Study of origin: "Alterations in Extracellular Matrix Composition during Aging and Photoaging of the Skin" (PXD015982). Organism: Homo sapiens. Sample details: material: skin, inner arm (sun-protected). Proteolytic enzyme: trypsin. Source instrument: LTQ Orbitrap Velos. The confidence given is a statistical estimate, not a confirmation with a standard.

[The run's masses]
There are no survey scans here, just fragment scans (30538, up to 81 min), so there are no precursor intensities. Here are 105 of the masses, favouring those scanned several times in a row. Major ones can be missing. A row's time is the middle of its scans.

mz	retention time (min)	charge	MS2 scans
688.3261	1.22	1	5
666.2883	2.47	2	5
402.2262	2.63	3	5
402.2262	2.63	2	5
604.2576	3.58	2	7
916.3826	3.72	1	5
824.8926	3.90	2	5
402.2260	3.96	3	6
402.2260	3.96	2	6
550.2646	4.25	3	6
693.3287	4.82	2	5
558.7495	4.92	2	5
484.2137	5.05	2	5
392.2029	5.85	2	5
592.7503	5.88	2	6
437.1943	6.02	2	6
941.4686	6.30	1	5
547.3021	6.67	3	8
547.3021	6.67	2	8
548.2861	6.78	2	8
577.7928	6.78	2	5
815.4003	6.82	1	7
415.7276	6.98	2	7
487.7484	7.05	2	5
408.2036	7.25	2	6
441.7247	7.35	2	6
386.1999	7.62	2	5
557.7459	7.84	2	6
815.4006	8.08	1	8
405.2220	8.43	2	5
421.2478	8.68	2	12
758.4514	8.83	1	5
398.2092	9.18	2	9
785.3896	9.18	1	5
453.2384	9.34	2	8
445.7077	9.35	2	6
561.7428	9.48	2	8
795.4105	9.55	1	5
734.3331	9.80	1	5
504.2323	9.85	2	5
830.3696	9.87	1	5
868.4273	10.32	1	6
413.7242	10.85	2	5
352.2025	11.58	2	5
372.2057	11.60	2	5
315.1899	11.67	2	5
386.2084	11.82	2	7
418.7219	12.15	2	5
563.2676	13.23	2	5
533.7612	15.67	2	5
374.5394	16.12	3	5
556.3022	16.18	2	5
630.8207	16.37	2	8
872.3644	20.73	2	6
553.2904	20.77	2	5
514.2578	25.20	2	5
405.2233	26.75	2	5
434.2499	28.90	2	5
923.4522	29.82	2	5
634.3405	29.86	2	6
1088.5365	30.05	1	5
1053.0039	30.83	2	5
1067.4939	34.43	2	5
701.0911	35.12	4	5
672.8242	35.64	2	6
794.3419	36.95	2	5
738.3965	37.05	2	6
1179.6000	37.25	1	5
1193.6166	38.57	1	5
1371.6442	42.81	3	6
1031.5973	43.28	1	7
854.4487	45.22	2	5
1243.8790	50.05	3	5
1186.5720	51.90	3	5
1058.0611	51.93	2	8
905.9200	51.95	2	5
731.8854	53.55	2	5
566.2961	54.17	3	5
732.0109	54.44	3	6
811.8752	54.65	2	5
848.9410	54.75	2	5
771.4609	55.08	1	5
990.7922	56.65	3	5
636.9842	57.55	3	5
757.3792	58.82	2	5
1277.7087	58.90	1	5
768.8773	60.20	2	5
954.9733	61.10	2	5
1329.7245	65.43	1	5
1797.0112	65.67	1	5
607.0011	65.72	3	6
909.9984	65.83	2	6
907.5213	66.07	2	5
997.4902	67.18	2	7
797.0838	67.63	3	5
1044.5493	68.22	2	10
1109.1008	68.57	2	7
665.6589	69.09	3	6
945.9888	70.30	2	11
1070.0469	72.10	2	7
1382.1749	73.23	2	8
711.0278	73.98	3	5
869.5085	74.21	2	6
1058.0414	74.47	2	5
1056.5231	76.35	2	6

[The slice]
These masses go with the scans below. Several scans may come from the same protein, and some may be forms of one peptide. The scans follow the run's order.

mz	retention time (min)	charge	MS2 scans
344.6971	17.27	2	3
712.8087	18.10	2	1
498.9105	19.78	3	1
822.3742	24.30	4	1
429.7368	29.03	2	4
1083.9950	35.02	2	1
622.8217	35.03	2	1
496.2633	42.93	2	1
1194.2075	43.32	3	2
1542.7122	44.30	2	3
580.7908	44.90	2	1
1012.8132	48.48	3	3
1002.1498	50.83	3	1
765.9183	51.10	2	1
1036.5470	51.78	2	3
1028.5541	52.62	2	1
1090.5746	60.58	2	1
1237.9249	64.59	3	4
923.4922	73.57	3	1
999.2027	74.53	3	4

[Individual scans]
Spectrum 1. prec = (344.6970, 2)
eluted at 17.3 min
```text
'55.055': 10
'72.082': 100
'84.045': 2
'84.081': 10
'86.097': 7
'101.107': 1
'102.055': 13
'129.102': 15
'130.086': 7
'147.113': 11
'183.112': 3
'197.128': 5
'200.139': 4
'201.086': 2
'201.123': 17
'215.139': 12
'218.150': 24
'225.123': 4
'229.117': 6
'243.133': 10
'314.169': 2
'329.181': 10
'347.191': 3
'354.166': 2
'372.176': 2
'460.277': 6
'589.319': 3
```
Peak labels: no ion series assigned
Candidate peptides: no reliable match

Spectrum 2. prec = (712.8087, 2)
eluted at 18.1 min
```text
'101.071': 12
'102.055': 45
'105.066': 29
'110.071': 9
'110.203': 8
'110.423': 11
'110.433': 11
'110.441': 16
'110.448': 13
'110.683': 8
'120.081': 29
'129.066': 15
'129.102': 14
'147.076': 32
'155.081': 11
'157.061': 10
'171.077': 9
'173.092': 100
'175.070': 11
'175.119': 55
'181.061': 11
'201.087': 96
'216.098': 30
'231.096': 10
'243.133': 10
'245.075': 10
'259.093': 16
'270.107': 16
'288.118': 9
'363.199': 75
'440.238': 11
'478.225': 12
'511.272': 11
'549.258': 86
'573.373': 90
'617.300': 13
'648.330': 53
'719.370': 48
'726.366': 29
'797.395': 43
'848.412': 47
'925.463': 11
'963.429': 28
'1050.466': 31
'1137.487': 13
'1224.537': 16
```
Peak labels:
ion	m/z
imm E	102.055
int(SS-CO)	147.076
int(SS-H2O)	157.061
a2	173.092
int(SS)	175.070
y1	175.119
b2	201.087
int(DE)	245.075
b3-H2O	270.107
b3	288.118
y3	363.199
y4	478.225
y5	549.258
y6	648.330
y7	719.370
y8	848.412
y9	963.429
y10	1050.466
y11	1137.487
y12	1224.537
Candidate peptides:
1) AESSSDEAVADTSR, 99%
Protein: Laminin subunit alpha-4 (LAMA4, Q16363)

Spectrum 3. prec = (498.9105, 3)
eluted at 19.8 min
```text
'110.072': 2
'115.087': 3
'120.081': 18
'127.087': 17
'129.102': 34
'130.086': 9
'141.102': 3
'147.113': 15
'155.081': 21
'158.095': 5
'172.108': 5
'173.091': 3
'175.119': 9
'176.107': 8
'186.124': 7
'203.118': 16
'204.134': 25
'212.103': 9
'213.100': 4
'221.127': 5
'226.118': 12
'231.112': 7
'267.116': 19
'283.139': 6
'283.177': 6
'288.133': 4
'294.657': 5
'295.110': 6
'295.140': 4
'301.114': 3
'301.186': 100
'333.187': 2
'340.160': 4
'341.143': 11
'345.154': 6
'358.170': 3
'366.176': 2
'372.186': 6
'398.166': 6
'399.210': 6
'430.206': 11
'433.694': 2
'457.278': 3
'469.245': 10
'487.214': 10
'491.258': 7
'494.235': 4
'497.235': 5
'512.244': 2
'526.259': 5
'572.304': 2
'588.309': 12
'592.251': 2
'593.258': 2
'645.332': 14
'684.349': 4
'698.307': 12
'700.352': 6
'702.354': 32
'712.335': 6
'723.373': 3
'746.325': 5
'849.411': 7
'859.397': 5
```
Peak labels:
ion	m/z
y1-H2O	129.102
y1-NH3	130.086
y1	147.113
y2-H2O	186.124
y2	204.134
int(PGG)	212.103
int(PGA)	226.118
b3-H2O	283.139
y3-H2O	283.177
int(GADG)	301.114
y3	301.186
b4-H2O	340.160
b4-NH3	341.143
b4	358.170
int(PGGPG)	366.176
int(PGADG)	398.166
y9++	399.210
y5	457.278
b5	487.214
int(PGADGV)	497.235
y6	572.304
b8	698.307
Candidate peptides:
1) GDKGEPGGPGADGVPGK, 99%
Protein: Collagen alpha-1(III) chain (COL3A1, P02461)

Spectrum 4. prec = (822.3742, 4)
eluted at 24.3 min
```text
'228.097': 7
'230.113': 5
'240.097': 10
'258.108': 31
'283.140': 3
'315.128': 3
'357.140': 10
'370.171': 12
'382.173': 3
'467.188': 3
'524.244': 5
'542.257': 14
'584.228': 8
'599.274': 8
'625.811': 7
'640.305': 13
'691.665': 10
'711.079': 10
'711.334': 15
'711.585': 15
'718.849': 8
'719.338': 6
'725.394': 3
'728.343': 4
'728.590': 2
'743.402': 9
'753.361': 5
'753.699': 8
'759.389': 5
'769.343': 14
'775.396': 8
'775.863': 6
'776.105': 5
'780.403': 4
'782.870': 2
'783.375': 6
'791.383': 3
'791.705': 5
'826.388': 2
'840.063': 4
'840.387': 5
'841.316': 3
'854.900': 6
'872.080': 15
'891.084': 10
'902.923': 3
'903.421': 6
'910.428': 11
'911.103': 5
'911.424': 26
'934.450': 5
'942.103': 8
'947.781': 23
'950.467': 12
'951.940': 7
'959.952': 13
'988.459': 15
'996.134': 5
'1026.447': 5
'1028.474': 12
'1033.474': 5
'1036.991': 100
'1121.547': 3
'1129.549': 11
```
Peak labels:
ion	m/z
int(P[Oxidation]GG)	228.097
int(P[Oxidation]GS-H2O)	240.097
int(P[Oxidation]GS)	258.108
int(QGE)	315.128
int(PGSD)	357.140
int(P[Oxidation]GGPG)	382.173
int(PGSDGK)	542.257
y13++	625.811
y20+++	640.305
y22+++	691.665
y15++	718.849
y24+++	753.361
y24+++ isotope	753.699
y8	780.403
y16++	782.870
y25+++	791.705
y17++	826.388
y18++	854.900
y28+++	872.080
y29+++	891.084
y19-NH3++	902.923
y19-NH3++ isotope	903.421
y19++	911.424
y31+++	947.781
y10	950.467
y20++	959.952
y21++	988.459
y22-NH3++	1028.474
y34+++	1033.474
y22++	1036.991
y24++	1129.549
Candidate peptides:
1) GMP[Oxidation]GSP[Oxidation]GGPGSDGKPGPP[Oxidation]GSQGESGRP[Oxidation]GPP[Oxidation]GPSGPR, 15%
2) GMPGSP[Oxidation]GGP[Oxidation]GSDGKPGPP[Oxidation]GSQGESGRP[Oxidation]GPP[Oxidation]GPSGPR, 15%
Localization is not certain.
Protein: Collagen alpha-1(III) chain (COL3A1, P02461), if the peptide is right

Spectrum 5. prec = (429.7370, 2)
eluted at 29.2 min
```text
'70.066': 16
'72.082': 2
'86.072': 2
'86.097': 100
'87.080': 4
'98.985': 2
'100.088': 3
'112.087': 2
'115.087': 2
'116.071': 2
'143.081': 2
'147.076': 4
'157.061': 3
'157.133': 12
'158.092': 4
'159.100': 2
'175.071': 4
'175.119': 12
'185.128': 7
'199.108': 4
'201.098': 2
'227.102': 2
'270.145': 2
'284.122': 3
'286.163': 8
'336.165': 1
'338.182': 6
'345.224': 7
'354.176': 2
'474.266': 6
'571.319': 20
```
Peak labels: no ion series assigned
Candidate peptides: no peptide assigned

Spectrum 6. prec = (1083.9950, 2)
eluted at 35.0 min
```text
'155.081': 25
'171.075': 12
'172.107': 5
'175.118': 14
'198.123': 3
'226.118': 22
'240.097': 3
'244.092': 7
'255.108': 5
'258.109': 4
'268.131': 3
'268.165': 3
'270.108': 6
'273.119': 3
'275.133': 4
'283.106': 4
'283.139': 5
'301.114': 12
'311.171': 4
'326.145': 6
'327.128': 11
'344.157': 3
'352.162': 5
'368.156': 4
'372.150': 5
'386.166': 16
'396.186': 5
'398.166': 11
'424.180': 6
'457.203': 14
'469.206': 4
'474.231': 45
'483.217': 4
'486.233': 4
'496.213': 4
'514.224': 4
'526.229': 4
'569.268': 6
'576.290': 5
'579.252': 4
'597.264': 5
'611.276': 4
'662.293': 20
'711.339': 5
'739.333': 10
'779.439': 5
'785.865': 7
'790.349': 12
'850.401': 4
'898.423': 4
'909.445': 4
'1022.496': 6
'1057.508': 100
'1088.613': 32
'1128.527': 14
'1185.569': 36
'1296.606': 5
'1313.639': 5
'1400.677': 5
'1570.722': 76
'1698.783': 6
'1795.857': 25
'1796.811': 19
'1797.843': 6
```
Peak labels:
ion	m/z
int(PG)	155.081
int(P[Oxidation]G)	171.075
y1	175.118
int(GAP)	226.118
int(P[Oxidation]GS-H2O)	240.097
b3	244.092
int(P[Oxidation]GS)	258.109
int(PGL)	268.165
a4	273.119
b4-H2O	283.106
int(GAPG)	283.139
b4	301.114
y3-NH3	344.157
b5	372.150
int(P[Oxidation]GSQ)	386.166
int(PGAP[Oxidation]G)	396.186
y4-NH3	457.203
b6	469.206
y4	474.231
int(PGAP[Oxidation]GS)	483.217
int(P[Oxidation]GSQGA)	514.224
b7	526.229
a8	569.268
b8-H2O	579.252
b8	597.264
y6	662.293
y16++	785.865
y7	790.349
y19++	898.423
y10	1057.508
y11	1128.527
y12	1185.569
y13-NH3	1296.606
y13	1313.639
y14	1400.677
y16	1570.722
y18	1698.783
y19	1795.857
Candidate peptides:
1) GDAGAPGAP[Oxidation]GSQGAPGLQGMP[Oxidation]GER, 75%
Protein: Collagen alpha-1(I) chain (COL1A1, P02452), if the peptide is right

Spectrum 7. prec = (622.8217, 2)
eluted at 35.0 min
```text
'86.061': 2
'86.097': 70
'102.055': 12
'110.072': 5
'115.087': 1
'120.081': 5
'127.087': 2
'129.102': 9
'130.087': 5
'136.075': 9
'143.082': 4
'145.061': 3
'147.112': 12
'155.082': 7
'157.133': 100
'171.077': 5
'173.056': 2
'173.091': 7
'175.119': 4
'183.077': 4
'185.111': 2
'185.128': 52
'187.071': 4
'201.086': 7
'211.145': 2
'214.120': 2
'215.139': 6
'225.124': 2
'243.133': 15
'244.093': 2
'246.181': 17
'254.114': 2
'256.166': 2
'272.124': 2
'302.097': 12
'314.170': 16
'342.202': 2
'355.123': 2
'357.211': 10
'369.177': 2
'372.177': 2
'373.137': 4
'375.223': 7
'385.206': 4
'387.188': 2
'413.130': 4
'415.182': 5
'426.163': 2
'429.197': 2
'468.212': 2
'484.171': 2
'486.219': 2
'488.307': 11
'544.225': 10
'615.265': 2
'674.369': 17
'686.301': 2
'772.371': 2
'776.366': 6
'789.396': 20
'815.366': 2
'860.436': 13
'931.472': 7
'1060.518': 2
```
Peak labels:
ion	m/z
imm L/I	86.097
imm E	102.055
int(AA-CO)	115.087
y1-H2O	129.102
y1-NH3	130.087
int(AA)	143.082
int(N[Deamidated]G-CO)	145.061
y1	147.112
a2	157.133
int(N[Deamidated]G)	173.056
int(EA-CO)	173.091
int(EA-H2O)	183.077
b2	185.128
int(AN[Deamidated])	187.071
int(EA)	201.086
int(LE-CO)	215.139
int(LE-H2O)	225.124
int(LE)	243.133
int(AN[Deamidated]G)	244.093
y2	246.181
int(EAA-H2O)	254.114
int(EAA)	272.124
int(N[Deamidated]GE)	302.097
b3	314.170
int(LEV)	342.202
y3-H2O	357.211
int(ELE)	372.177
int(AN[Deamidated]GE)	373.137
y3	375.223
b4	385.206
int(N[Deamidated]GEL)	415.182
int(GELE)	429.197
y4	488.307
y6	674.369
y7-NH3	772.371
y7	789.396
y8	860.436
y9	931.472
y10	1060.518
Candidate peptides:
1) ALEAAN[Deamidated]GELEVK, 99%
Protein: Keratin, type I cytoskeletal 19 (KRT19, P08727) (or a close relative)

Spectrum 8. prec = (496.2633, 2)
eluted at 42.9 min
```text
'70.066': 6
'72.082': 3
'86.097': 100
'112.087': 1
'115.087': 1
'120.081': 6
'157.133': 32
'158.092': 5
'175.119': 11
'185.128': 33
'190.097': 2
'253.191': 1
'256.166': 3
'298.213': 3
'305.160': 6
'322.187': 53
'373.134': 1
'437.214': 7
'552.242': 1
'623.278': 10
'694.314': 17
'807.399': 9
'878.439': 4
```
Peak labels:
ion	m/z
imm L/I	86.097
imm R-NH3	112.087
imm F	120.081
a2	157.133
y1-NH3	158.092
y1	175.119
b2	185.128
b3	298.213
y2-NH3	305.160
y2	322.187
int(EQN[Deamidated])	373.134
y3	437.214
y5	694.314
y6	807.399
Candidate peptides:
1) AILEQN[Deamidated]FR, 98%
Protein: Tripartite motif-containing protein 29 (TRIM29, Q14134)

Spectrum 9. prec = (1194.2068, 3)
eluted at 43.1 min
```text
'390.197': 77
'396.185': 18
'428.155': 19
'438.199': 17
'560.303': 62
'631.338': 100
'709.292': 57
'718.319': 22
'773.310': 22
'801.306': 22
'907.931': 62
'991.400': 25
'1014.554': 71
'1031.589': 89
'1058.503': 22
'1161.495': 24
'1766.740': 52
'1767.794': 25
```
Peak labels:
ion	m/z
y4	390.197
int(P[Oxidation]GQP)	396.185
int(P[Oxidation]GPP[Oxidation]G)	438.199
y6	560.303
y7	631.338
b8	709.292
y20++	907.931
y12	1014.554
b13	1161.495
b20	1766.740
Candidate peptides:
1) GSEGSPGHP[Oxidation]GQPGPP[Oxidation]GPP[Oxidation]GAP[Oxidation]GPC[Carbamidomethyl]C[Carbamidomethyl]GGVGAAAIAGIGGEK, 25%
Protein: Collagen alpha-1(III) chain (COL3A1, P02461), if the peptide is right

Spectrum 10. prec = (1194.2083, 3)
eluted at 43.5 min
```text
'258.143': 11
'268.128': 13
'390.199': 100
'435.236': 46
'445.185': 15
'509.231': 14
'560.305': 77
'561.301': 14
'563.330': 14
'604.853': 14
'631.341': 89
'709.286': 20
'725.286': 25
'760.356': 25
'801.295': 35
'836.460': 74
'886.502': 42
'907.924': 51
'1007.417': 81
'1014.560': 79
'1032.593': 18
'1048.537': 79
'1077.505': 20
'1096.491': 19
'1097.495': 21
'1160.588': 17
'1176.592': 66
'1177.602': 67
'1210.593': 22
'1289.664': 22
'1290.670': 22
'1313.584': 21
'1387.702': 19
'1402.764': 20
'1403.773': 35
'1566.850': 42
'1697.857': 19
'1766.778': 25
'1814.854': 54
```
Peak labels:
ion	m/z
y2-H2O	258.143
int(P[Oxidation]GP)	268.128
y4	390.199
y10-NH3++	435.236
y6	560.305
y7	631.341
b8	725.286
y10	886.502
y20++	907.924
b11	1007.417
y12	1014.560
y16	1387.702
b20	1766.778
y20	1814.854
Candidate peptides:
1) GSEGSP[Oxidation]GHPGQP[Oxidation]GPP[Oxidation]GPPGAP[Oxidation]GPC[Carbamidomethyl]C[Carbamidomethyl]GGVGAAAIAGIGGEK, 15%
2) GSEGSP[Oxidation]GHPGQPGPP[Oxidation]GPP[Oxidation]GAP[Oxidation]GPC[Carbamidomethyl]C[Carbamidomethyl]GGVGAAAIAGIGGEK, 15%
Localization is not certain.
Protein: Collagen alpha-1(III) chain (COL3A1, P02461), if the peptide is right

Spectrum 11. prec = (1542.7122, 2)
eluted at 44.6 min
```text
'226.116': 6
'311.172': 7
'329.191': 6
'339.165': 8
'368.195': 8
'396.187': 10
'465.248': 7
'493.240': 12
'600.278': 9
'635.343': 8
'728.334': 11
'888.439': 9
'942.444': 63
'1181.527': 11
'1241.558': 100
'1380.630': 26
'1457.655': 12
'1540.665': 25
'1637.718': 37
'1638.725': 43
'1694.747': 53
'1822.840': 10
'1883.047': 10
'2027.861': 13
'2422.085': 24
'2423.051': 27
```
Peak labels:
ion	m/z
int(PQ)	226.116
y3	329.191
int(PGAP[Oxidation])	339.165
int(P[Oxidation]GPQ)	396.187
int(P[Oxidation]GPPGA)	493.240
int(P[Oxidation]GPQGF)	600.278
y10	942.444
y13	1241.558
y31++	1457.655
y16	1540.665
y17	1637.718
y17 isotope	1638.725
y18	1694.747
y25	2422.085
Candidate peptides:
1) GLP[Oxidation]GPPGAP[Oxidation]GPQGFQGPP[Oxidation]GEP[Oxidation]GEP[Oxidation]GASGPMGPR, 25%
2) GLPGPP[Oxidation]GAP[Oxidation]GPQGFQGPP[Oxidation]GEP[Oxidation]GEPGASGPM[Oxidation]GPR, 10%
Localization is not certain.
Protein: Collagen alpha-1(I) chain (COL1A1, P02452), if the peptide is right

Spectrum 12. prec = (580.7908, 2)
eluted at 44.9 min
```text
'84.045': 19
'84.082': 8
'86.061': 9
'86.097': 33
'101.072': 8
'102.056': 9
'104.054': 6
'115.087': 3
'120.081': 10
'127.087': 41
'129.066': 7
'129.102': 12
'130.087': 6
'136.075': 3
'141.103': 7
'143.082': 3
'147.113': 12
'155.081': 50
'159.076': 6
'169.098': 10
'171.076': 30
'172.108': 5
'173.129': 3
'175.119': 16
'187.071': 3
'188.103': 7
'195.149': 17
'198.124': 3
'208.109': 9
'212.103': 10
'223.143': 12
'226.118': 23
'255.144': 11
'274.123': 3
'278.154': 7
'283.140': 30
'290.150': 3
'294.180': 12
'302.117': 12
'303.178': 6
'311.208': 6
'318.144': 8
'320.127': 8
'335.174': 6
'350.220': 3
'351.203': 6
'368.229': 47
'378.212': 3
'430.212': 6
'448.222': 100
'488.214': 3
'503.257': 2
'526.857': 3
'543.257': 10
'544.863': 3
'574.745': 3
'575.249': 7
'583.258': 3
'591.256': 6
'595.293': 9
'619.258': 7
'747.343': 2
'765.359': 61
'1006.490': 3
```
Peak labels:
ion	m/z
imm K-NH3	84.082
imm L/I	86.097
int(AG-CO)	101.072
imm M	104.054
imm F	120.081
a2	127.087
int(AG)	129.066
y1-H2O	129.102
y1-NH3	130.087
int(PA-CO)	141.103
int(P[Oxidation]G-CO)	143.082
y1	147.113
b2	155.081
int(PA)	169.098
int(P[Oxidation]G)	171.076
a3	198.124
b3-H2O	208.109
b3	226.118
a4	255.144
y2	278.154
b4	283.140
int(P[Oxidation]GM)	302.117
y3-NH3	318.144
y3	335.174
b5-H2O	378.212
y4-H2O	430.212
y4	448.222
int(P[Oxidation]GFP[Oxidation]G)	488.214
y5	595.293
int(P[Oxidation]GFP[Oxidation]GM)	619.258
y7	765.359
Candidate peptides:
1) GPAGIP[Oxidation]GFP[Oxidation]GMK, 75%
Protein: Collagen alpha-1(III) chain (COL3A1, P02461), if the peptide is right

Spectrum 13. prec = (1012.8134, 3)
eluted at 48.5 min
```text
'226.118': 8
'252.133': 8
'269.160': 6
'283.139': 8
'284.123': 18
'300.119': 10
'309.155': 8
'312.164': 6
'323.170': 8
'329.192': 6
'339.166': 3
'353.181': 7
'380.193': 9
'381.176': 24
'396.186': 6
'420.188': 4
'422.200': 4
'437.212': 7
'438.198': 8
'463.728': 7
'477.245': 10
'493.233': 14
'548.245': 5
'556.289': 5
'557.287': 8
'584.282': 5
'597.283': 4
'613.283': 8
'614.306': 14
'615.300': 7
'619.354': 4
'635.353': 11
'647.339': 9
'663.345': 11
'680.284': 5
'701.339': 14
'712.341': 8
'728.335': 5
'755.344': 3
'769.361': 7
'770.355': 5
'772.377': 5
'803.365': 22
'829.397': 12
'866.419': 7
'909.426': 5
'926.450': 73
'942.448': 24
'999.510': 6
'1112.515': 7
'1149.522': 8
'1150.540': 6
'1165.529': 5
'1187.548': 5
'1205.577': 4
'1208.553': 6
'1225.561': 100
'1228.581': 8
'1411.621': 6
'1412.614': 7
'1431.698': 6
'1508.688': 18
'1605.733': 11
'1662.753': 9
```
Peak labels:
ion	m/z
int(PQ)	226.118
int(GPP)	252.133
int(GPQ)	283.139
int(PGE)	284.123
int(GEP[Oxidation])	300.119
int(GPPG)	309.155
y3-NH3	312.164
b4-H2O	323.170
y3	329.192
int(PGPQ)	380.193
int(PPGE)	381.176
int(P[Oxidation]GPPG)	422.200
int(PGPQG)	437.212
y10++	463.728
int(PPGAPG)	477.245
y12-NH3++	548.245
y5	557.287
int(PGPQGF)	584.282
y6-NH3	597.283
y13++	613.283
y6	614.306
a8	635.353
b8	663.345
y7	701.339
y8-NH3	755.344
y8	772.377
y17++	803.365
y9	829.397
y10-NH3	909.426
y10	926.450
y12	1112.515
y25++	1187.548
y13	1225.561
y15	1411.621
y15 isotope	1412.614
b16	1431.698
y16	1508.688
y17	1605.733
y18	1662.753
Candidate peptides:
1) GLP[Oxidation]GPPGAPGPQGFQGPPGEP[Oxidation]GEPGASGPMGPR, 30%
2) GLPGPP[Oxidation]GAPGPQGFQGPPGEP[Oxidation]GEPGASGPMGPR, 5%
Localization is not certain.
Protein: Collagen alpha-1(I) chain (COL1A1, P02452), if the peptide is right

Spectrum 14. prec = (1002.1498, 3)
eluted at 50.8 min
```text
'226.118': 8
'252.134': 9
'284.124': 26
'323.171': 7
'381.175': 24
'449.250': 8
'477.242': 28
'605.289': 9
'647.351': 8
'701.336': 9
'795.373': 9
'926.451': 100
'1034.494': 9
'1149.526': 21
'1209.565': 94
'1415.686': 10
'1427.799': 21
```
Peak labels:
ion	m/z
int(PQ)	226.118
int(PGP)	252.134
int(PGE)	284.124
int(PPGA)	323.171
int(PPGE)	381.175
int(PGPPGA)	477.242
y13++	605.289
b8	647.351
y7	701.336
y17++	795.373
y10	926.451
y13	1209.565
Candidate peptides:
1) GLPGPPGAPGPQGFQGPPGEPGEPGASGPMGPR, 60%
Protein: Collagen alpha-1(I) chain (COL1A1, P02452), if the peptide is right

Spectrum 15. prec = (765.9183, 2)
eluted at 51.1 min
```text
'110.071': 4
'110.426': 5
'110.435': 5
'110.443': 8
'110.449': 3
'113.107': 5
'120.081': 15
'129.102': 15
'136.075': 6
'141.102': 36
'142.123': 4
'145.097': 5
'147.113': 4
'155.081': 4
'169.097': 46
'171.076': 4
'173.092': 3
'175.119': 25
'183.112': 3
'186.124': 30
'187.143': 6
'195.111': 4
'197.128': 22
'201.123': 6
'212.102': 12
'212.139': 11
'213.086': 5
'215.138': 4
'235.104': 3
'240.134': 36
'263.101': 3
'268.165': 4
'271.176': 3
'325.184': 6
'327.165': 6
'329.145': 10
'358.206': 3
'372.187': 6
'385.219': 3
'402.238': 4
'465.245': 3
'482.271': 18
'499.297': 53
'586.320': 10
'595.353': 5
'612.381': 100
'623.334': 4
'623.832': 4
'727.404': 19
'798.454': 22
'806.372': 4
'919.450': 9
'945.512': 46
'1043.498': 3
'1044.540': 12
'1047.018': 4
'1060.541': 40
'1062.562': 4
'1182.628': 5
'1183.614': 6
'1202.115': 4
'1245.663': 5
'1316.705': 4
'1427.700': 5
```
Peak labels:
ion	m/z
imm F	120.081
int(TA-CO)	145.097
int(TA-H2O)	155.081
int(TA)	173.092
y1	175.119
a2	187.143
b2-H2O	197.128
int(PN)	212.102
b2	215.138
int(DF)	263.101
b3-H2O	268.165
y2-NH3	271.176
int(IPN)	325.184
int(TAK[Carbamidomethyl])	358.206
int(AK[Carbamidomethyl]D)	372.187
y3-NH3	385.219
y4-NH3	482.271
y4	499.297
b5	586.320
y5-NH3	595.353
y5	612.381
y10++	623.334
y10++ isotope	623.832
y6	727.404
y7	798.454
b8	919.450
y8	945.512
y9	1060.541
y10	1245.663
y11	1316.705
Candidate peptides:
1) LTAK[Carbamidomethyl]DFADIPNLR, 75%
Protein: Mimecan (OGN, P20774), if the peptide is right

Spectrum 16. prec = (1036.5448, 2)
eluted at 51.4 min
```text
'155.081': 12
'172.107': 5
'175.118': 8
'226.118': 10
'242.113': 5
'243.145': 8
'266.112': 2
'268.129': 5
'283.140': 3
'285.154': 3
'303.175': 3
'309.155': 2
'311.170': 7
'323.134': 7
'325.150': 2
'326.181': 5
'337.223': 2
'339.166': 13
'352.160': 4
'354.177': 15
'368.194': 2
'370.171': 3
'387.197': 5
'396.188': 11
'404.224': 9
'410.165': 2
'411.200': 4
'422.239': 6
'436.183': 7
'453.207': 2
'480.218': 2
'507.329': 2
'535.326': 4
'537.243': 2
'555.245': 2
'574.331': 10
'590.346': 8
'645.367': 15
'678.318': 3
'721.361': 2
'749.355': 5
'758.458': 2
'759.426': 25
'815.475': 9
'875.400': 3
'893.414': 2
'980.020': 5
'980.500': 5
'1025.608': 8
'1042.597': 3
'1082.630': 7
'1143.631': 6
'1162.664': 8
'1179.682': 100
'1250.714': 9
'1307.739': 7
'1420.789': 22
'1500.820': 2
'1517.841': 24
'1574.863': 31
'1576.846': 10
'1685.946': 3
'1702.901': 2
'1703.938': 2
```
Peak labels:
ion	m/z
int(PG)	155.081
y1	175.118
int(PGA)	226.118
b3	242.113
int(GPP[Oxidation])	268.129
int(QGP)	283.140
y3	303.175
int(GPP[Oxidation]G)	325.150
int(PP[Oxidation]GA)	339.166
b5-H2O	352.160
int(PGAQ)	354.177
b5	370.171
y4-NH3	387.197
int(QGPP[Oxidation])	396.188
y4	404.224
int(PGAQG)	411.200
int(PGPLG)	422.239
b6-H2O	480.218
int(PGPLGI)	535.326
b7-H2O	537.243
b7	555.245
y6	574.331
y13++	590.346
y7	645.367
y8	758.458
y17++	759.426
y9	815.475
b11-H2O	875.400
b11	893.414
y11	1025.608
y12	1082.630
y13-NH3	1162.664
y13	1179.682
y14	1250.714
y15	1307.739
y16	1420.789
y17-NH3	1500.820
y17	1517.841
y18	1574.863
y19	1702.901
Candidate peptides:
1) GSPGAQGPP[Oxidation]GAPGPLGIAGITGAR, 75%
Protein: Collagen alpha-1(III) chain (COL3A1, P02461), if the peptide is right

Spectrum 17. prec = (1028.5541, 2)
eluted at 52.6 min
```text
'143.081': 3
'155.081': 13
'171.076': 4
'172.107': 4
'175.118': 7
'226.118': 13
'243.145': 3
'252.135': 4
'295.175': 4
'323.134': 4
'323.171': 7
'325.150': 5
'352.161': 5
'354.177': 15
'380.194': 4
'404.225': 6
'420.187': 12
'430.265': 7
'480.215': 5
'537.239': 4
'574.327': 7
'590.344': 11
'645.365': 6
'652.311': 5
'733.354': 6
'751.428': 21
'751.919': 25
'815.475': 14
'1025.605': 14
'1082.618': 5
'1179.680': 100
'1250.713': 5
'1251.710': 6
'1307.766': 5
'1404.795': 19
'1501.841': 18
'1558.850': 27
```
Peak labels:
ion	m/z
int(PG)	155.081
y1	175.118
int(PGA)	226.118
int(GPP)	252.135
int(PPGA)	323.171
b5-H2O	352.161
int(PGAQ)	354.177
int(QGPP)	380.194
y4	404.225
b6-H2O	480.215
b7-H2O	537.239
y6	574.327
y13++	590.344
y7	645.365
b8	652.311
y17++	751.428
y9	815.475
y11	1025.605
y12	1082.618
y13	1179.680
y14	1250.713
y14 isotope	1251.710
y16	1404.795
y17	1501.841
y18	1558.850
Candidate peptides:
1) GSPGAQGPPGAPGPLGIAGITGAR, 99%
Protein: Collagen alpha-1(III) chain (COL3A1, P02461)

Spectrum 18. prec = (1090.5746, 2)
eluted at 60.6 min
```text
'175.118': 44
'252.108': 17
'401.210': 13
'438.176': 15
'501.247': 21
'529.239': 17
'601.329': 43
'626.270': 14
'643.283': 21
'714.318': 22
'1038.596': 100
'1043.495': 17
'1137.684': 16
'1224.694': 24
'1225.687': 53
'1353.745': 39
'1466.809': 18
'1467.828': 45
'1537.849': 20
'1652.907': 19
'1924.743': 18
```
Peak labels:
ion	m/z
y1	175.118
int(HN)	252.108
int(DHNA)	438.176
a4	501.247
b4	529.239
y5	601.329
b5	643.283
b6	714.318
y9	1038.596
b9	1043.495
y10	1137.684
y11	1224.694
y12	1353.745
y13	1466.809
y14	1537.849
Candidate peptides:
1) YLDHNALESVPLNLPESLR, 99%
Protein: Mimecan (OGN, P20774)

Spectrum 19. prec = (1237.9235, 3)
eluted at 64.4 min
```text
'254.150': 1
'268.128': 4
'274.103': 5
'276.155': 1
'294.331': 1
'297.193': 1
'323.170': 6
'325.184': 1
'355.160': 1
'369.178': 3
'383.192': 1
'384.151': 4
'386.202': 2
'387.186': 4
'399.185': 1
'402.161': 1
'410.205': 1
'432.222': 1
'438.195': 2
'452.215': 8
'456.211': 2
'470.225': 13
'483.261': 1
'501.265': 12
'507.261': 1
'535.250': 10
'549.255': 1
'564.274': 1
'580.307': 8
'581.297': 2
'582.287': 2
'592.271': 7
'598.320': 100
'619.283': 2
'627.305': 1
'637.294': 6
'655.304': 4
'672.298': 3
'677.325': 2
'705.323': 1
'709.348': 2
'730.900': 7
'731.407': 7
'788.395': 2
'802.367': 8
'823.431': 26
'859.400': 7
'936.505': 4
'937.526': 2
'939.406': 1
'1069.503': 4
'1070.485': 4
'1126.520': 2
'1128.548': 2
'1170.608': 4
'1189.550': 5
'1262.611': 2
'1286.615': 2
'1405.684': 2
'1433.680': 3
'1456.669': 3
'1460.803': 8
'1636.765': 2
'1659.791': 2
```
Peak labels:
ion	m/z
int(GPV)	254.150
int(P[Oxidation]GP)	268.128
b3	274.103
y2	276.155
int(PQP)	323.170
int(AGPV)	325.184
int(PQE)	355.160
int(VGP[Oxidation]P[Oxidation])	383.192
b5-H2O	384.151
y3-H2O	386.202
y3-NH3	387.186
b5	402.161
int(PPSAG)	410.205
int(P[Oxidation]GPP[Oxidation]G)	438.195
int(PPQE)	452.215
y4-H2O	483.261
y4	501.265
int(P[Oxidation]P[Oxidation]GPPG)	535.250
y5-H2O	580.307
y5-NH3	581.297
y5	598.320
a8	627.305
b8-H2O	637.294
b8	655.304
int(PQPPQE)	677.325
y6-NH3	709.348
y7	823.431
y8	936.505
y21++	1128.548
y10	1170.608
b14	1189.550
b17	1456.669
Candidate peptides:
1) TGDAGPVGP[Oxidation]P[Oxidation]GPPGPP[Oxidation]GPP[Oxidation]GPPSAGFDFSFLPQPPQEK, 15%
2) TGDAGPVGPP[Oxidation]GPP[Oxidation]GPP[Oxidation]GP[Oxidation]PGPPSAGFDFSFLPQPPQEK, 15%
Localization is not certain.
Protein: Collagen alpha-1(I) chain (COL1A1, P02452), if the peptide is right

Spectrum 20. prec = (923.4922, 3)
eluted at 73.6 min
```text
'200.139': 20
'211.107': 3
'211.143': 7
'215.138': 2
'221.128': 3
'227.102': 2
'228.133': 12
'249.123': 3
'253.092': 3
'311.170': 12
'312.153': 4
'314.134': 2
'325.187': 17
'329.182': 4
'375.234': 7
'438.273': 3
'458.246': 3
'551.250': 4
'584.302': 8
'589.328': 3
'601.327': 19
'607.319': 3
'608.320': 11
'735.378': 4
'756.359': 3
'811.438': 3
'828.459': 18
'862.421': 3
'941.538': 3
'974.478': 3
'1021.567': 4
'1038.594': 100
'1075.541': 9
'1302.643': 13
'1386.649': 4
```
Against scan 18, the neutral mass is about 588.32 Da heavier. Recurring here: scan 18's y5 and y9. Moved by the same mass: scan 18's b6 to 1302.643 (b11 here).
Peak labels:
ion	m/z
a2	200.139
b2-NH3	211.107
int(PL)	211.143
int(LT)	215.138
int(TF-CO)	221.128
int(PE)	227.102
b2	228.133
int(TF)	249.123
int(DH)	253.092
b3-H2O	311.170
b3-NH3	312.153
int(PES)	314.134
int(PLN)	325.187
b3	329.182
y3	375.234
int(PLNL)	438.273
y5-NH3	584.302
b5	589.328
y5	601.327
y7	828.459
y8	941.538
y9-NH3	1021.567
y9	1038.594
b11	1302.643
Candidate peptides:
1) NLTFLYLDHNALESVPLNLPESLR, 90%
Protein: Mimecan (OGN, P20774)

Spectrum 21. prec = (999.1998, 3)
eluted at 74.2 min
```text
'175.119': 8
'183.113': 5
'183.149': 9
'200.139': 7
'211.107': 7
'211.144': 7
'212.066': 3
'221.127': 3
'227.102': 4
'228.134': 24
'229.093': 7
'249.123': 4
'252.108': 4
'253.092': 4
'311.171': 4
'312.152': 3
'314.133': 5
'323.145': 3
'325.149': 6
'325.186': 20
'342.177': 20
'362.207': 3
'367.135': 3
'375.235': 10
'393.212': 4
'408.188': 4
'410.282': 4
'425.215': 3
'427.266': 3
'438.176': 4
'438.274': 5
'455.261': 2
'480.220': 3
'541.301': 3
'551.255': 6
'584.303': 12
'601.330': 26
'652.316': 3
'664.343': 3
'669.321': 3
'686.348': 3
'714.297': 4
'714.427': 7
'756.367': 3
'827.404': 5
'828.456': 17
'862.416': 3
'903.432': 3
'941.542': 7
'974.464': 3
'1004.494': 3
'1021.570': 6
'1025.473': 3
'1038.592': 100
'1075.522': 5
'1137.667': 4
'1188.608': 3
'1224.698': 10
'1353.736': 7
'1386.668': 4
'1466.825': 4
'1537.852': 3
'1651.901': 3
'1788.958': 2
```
Against scan 20, the neutral mass is about 227.12 Da heavier. Recurring here: scan 20's y3, y5, y7, y8 and y9. Moved by the same mass: that scan's b2 to 455.261 (b4 here).
Peak labels:
ion	m/z
y1	175.119
int(PL-CO)	183.149
a2	200.139
b2-NH3	211.107
int(PL)	211.144
int(TF-CO)	221.127
int(PE)	227.102
b2	228.134
int(NN)	229.093
int(TF)	249.123
int(HN)	252.108
int(DH)	253.092
int(PES)	314.133
int(HNA)	323.145
b3-NH3	325.149
int(PLN)	325.186
b3	342.177
int(LTF)	362.207
int(DHN)	367.135
y3	375.235
a4	427.266
int(DHNA)	438.176
int(PLNL)	438.274
b4	455.261
int(LDHN)	480.220
y5-NH3	584.303
y5	601.330
b11-NH3++	664.343
b6-NH3	686.348
y7	828.456
y8	941.542
y9-NH3	1021.570
y9	1038.592
y10	1137.667
y11	1224.698
y12	1353.736
y13	1466.825
y14	1537.852
y15	1651.901
y16	1788.958
Candidate peptides:
1) LNNLTFLYLDHNALESVPLNLPESLR, 99%
Protein: Mimecan (OGN, P20774)

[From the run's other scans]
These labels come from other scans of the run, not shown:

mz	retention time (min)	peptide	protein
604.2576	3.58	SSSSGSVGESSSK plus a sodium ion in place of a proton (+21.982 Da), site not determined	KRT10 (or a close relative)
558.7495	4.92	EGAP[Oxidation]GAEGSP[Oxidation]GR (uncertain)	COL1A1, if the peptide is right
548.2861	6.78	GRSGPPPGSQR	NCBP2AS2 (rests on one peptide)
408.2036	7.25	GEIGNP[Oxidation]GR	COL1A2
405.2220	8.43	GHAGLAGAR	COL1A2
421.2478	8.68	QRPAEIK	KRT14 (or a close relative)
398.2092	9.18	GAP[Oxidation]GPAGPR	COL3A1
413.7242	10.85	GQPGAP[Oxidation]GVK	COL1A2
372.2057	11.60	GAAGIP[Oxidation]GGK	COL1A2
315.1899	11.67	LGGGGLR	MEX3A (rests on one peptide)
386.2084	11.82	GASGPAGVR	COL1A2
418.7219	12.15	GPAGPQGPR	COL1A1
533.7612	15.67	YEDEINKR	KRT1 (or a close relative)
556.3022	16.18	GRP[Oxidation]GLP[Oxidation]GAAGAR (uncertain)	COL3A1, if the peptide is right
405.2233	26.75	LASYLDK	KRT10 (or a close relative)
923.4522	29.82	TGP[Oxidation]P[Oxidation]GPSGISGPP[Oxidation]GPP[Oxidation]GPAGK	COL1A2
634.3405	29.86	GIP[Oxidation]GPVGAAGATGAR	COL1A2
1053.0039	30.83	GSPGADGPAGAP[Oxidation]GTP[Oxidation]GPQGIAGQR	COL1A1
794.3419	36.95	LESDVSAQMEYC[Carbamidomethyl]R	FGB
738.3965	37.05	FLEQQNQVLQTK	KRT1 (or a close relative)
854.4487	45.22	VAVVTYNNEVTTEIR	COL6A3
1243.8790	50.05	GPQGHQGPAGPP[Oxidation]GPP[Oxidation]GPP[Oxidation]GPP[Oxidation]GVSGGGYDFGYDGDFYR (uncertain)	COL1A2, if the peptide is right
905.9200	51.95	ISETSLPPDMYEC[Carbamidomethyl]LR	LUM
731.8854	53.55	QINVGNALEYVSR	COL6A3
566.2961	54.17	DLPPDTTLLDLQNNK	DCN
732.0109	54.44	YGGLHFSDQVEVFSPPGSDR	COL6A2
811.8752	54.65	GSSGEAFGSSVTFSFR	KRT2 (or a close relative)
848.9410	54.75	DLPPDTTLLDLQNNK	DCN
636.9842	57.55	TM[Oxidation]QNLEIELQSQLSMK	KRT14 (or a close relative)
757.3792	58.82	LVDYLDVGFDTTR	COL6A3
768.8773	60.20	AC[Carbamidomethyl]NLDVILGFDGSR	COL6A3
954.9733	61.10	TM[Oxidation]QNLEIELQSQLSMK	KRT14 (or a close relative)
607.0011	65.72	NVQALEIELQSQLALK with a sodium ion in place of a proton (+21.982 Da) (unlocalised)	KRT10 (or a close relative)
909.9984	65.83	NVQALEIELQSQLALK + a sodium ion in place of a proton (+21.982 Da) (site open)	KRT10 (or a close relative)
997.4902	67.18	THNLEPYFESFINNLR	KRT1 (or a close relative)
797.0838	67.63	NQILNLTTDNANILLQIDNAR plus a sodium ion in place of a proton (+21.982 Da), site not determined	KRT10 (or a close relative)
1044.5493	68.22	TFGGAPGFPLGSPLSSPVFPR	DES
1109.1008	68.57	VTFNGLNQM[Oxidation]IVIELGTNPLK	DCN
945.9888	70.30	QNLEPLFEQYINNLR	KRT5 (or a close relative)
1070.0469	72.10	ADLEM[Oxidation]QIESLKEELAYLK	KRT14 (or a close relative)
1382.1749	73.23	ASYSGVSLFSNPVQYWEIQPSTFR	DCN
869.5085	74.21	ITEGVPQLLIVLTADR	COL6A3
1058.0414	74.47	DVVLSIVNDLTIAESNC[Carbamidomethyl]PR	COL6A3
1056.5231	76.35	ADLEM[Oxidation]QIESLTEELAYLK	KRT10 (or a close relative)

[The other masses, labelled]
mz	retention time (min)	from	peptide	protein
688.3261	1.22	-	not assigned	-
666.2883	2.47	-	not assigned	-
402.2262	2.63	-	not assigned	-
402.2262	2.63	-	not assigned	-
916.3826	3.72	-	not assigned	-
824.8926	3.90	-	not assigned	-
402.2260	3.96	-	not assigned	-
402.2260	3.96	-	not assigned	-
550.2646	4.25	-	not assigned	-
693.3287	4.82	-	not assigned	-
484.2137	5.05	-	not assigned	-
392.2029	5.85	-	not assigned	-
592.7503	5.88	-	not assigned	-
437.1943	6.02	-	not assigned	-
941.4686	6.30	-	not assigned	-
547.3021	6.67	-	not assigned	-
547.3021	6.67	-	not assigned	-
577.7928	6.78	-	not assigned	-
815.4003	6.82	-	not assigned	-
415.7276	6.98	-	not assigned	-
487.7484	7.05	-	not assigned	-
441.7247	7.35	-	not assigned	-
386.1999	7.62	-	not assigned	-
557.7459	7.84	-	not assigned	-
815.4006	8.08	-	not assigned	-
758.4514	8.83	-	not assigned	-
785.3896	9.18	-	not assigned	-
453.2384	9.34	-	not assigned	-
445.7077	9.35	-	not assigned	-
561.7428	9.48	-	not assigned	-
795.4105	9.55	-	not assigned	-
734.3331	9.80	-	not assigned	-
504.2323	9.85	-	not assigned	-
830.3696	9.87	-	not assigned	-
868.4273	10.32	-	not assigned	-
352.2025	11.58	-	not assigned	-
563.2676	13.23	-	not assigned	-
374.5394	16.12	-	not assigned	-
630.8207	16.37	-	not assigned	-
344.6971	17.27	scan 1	not assigned	-
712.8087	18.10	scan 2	AESSSDEAVADTSR	LAMA4
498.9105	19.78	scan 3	GDKGEPGGPGADGVPGK	COL3A1
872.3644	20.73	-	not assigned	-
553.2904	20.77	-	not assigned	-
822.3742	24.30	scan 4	GMP[Oxidation]GSP[Oxidation]GGPGSDGKPGPP[Oxidation]GSQGESGRP[Oxidation]GPP[Oxidation]GPSGPR (only a guess)	COL3A1, if the peptide is right
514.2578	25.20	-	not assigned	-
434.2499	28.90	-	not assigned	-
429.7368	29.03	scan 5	not assigned	-
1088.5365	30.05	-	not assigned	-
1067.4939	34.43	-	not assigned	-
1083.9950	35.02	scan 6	GDAGAPGAP[Oxidation]GSQGAPGLQGMP[Oxidation]GER (uncertain)	COL1A1, if the peptide is right
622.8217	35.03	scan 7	ALEAAN[Deamidated]GELEVK	KRT19 (or a close relative)
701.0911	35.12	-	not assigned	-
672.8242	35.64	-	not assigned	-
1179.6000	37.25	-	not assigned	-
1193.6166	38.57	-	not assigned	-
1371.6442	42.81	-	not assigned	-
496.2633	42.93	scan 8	AILEQN[Deamidated]FR	TRIM29
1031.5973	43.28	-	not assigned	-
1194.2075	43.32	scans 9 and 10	GSEGSPGHP[Oxidation]GQPGPP[Oxidation]GPP[Oxidation]GAP[Oxidation]GPC[Carbamidomethyl]C[Carbamidomethyl]GGVGAAAIAGIGGEK (only a guess)	COL3A1, if the peptide is right
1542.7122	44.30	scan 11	GLP[Oxidation]GPPGAP[Oxidation]GPQGFQGPP[Oxidation]GEP[Oxidation]GEP[Oxidation]GASGPMGPR (only a guess)	COL1A1, if the peptide is right
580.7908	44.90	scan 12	GPAGIP[Oxidation]GFP[Oxidation]GMK (uncertain)	COL3A1, if the peptide is right
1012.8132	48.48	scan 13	GLP[Oxidation]GPPGAPGPQGFQGPPGEP[Oxidation]GEPGASGPMGPR (only a guess)	COL1A1, if the peptide is right
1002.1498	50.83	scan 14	GLPGPPGAPGPQGFQGPPGEPGEPGASGPMGPR (uncertain)	COL1A1, if the peptide is right
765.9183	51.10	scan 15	LTAK[Carbamidomethyl]DFADIPNLR (uncertain)	OGN, if the peptide is right
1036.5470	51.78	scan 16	GSPGAQGPP[Oxidation]GAPGPLGIAGITGAR (uncertain)	COL3A1, if the peptide is right
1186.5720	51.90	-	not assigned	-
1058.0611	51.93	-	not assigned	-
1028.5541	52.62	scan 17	GSPGAQGPPGAPGPLGIAGITGAR	COL3A1
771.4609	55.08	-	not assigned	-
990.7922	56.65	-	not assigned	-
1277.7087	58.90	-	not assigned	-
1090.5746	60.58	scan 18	YLDHNALESVPLNLPESLR	OGN
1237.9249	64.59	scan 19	TGDAGPVGP[Oxidation]P[Oxidation]GPPGPP[Oxidation]GPP[Oxidation]GPPSAGFDFSFLPQPPQEK (only a guess)	COL1A1, if the peptide is right
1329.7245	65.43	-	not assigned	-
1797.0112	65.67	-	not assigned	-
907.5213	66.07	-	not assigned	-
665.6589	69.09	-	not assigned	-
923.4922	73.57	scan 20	NLTFLYLDHNALESVPLNLPESLR	OGN
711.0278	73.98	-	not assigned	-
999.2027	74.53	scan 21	LNNLTFLYLDHNALESVPLNLPESLR	OGN

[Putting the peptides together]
- Scans 3 and 17: 2 peptides of Collagen alpha-1(III) chain (COL3A1, P02461). These scans cover residues 741-757 and 933-956 of its 1466 residues. Scans 4, 9, 10, 12 and 16 may belong here too.
- Scans 18, 20 and 21: 3 peptides of Mimecan (OGN, P20774). These scans cover residues 212-237 of its 298 residues. Scan 15 may belong here too.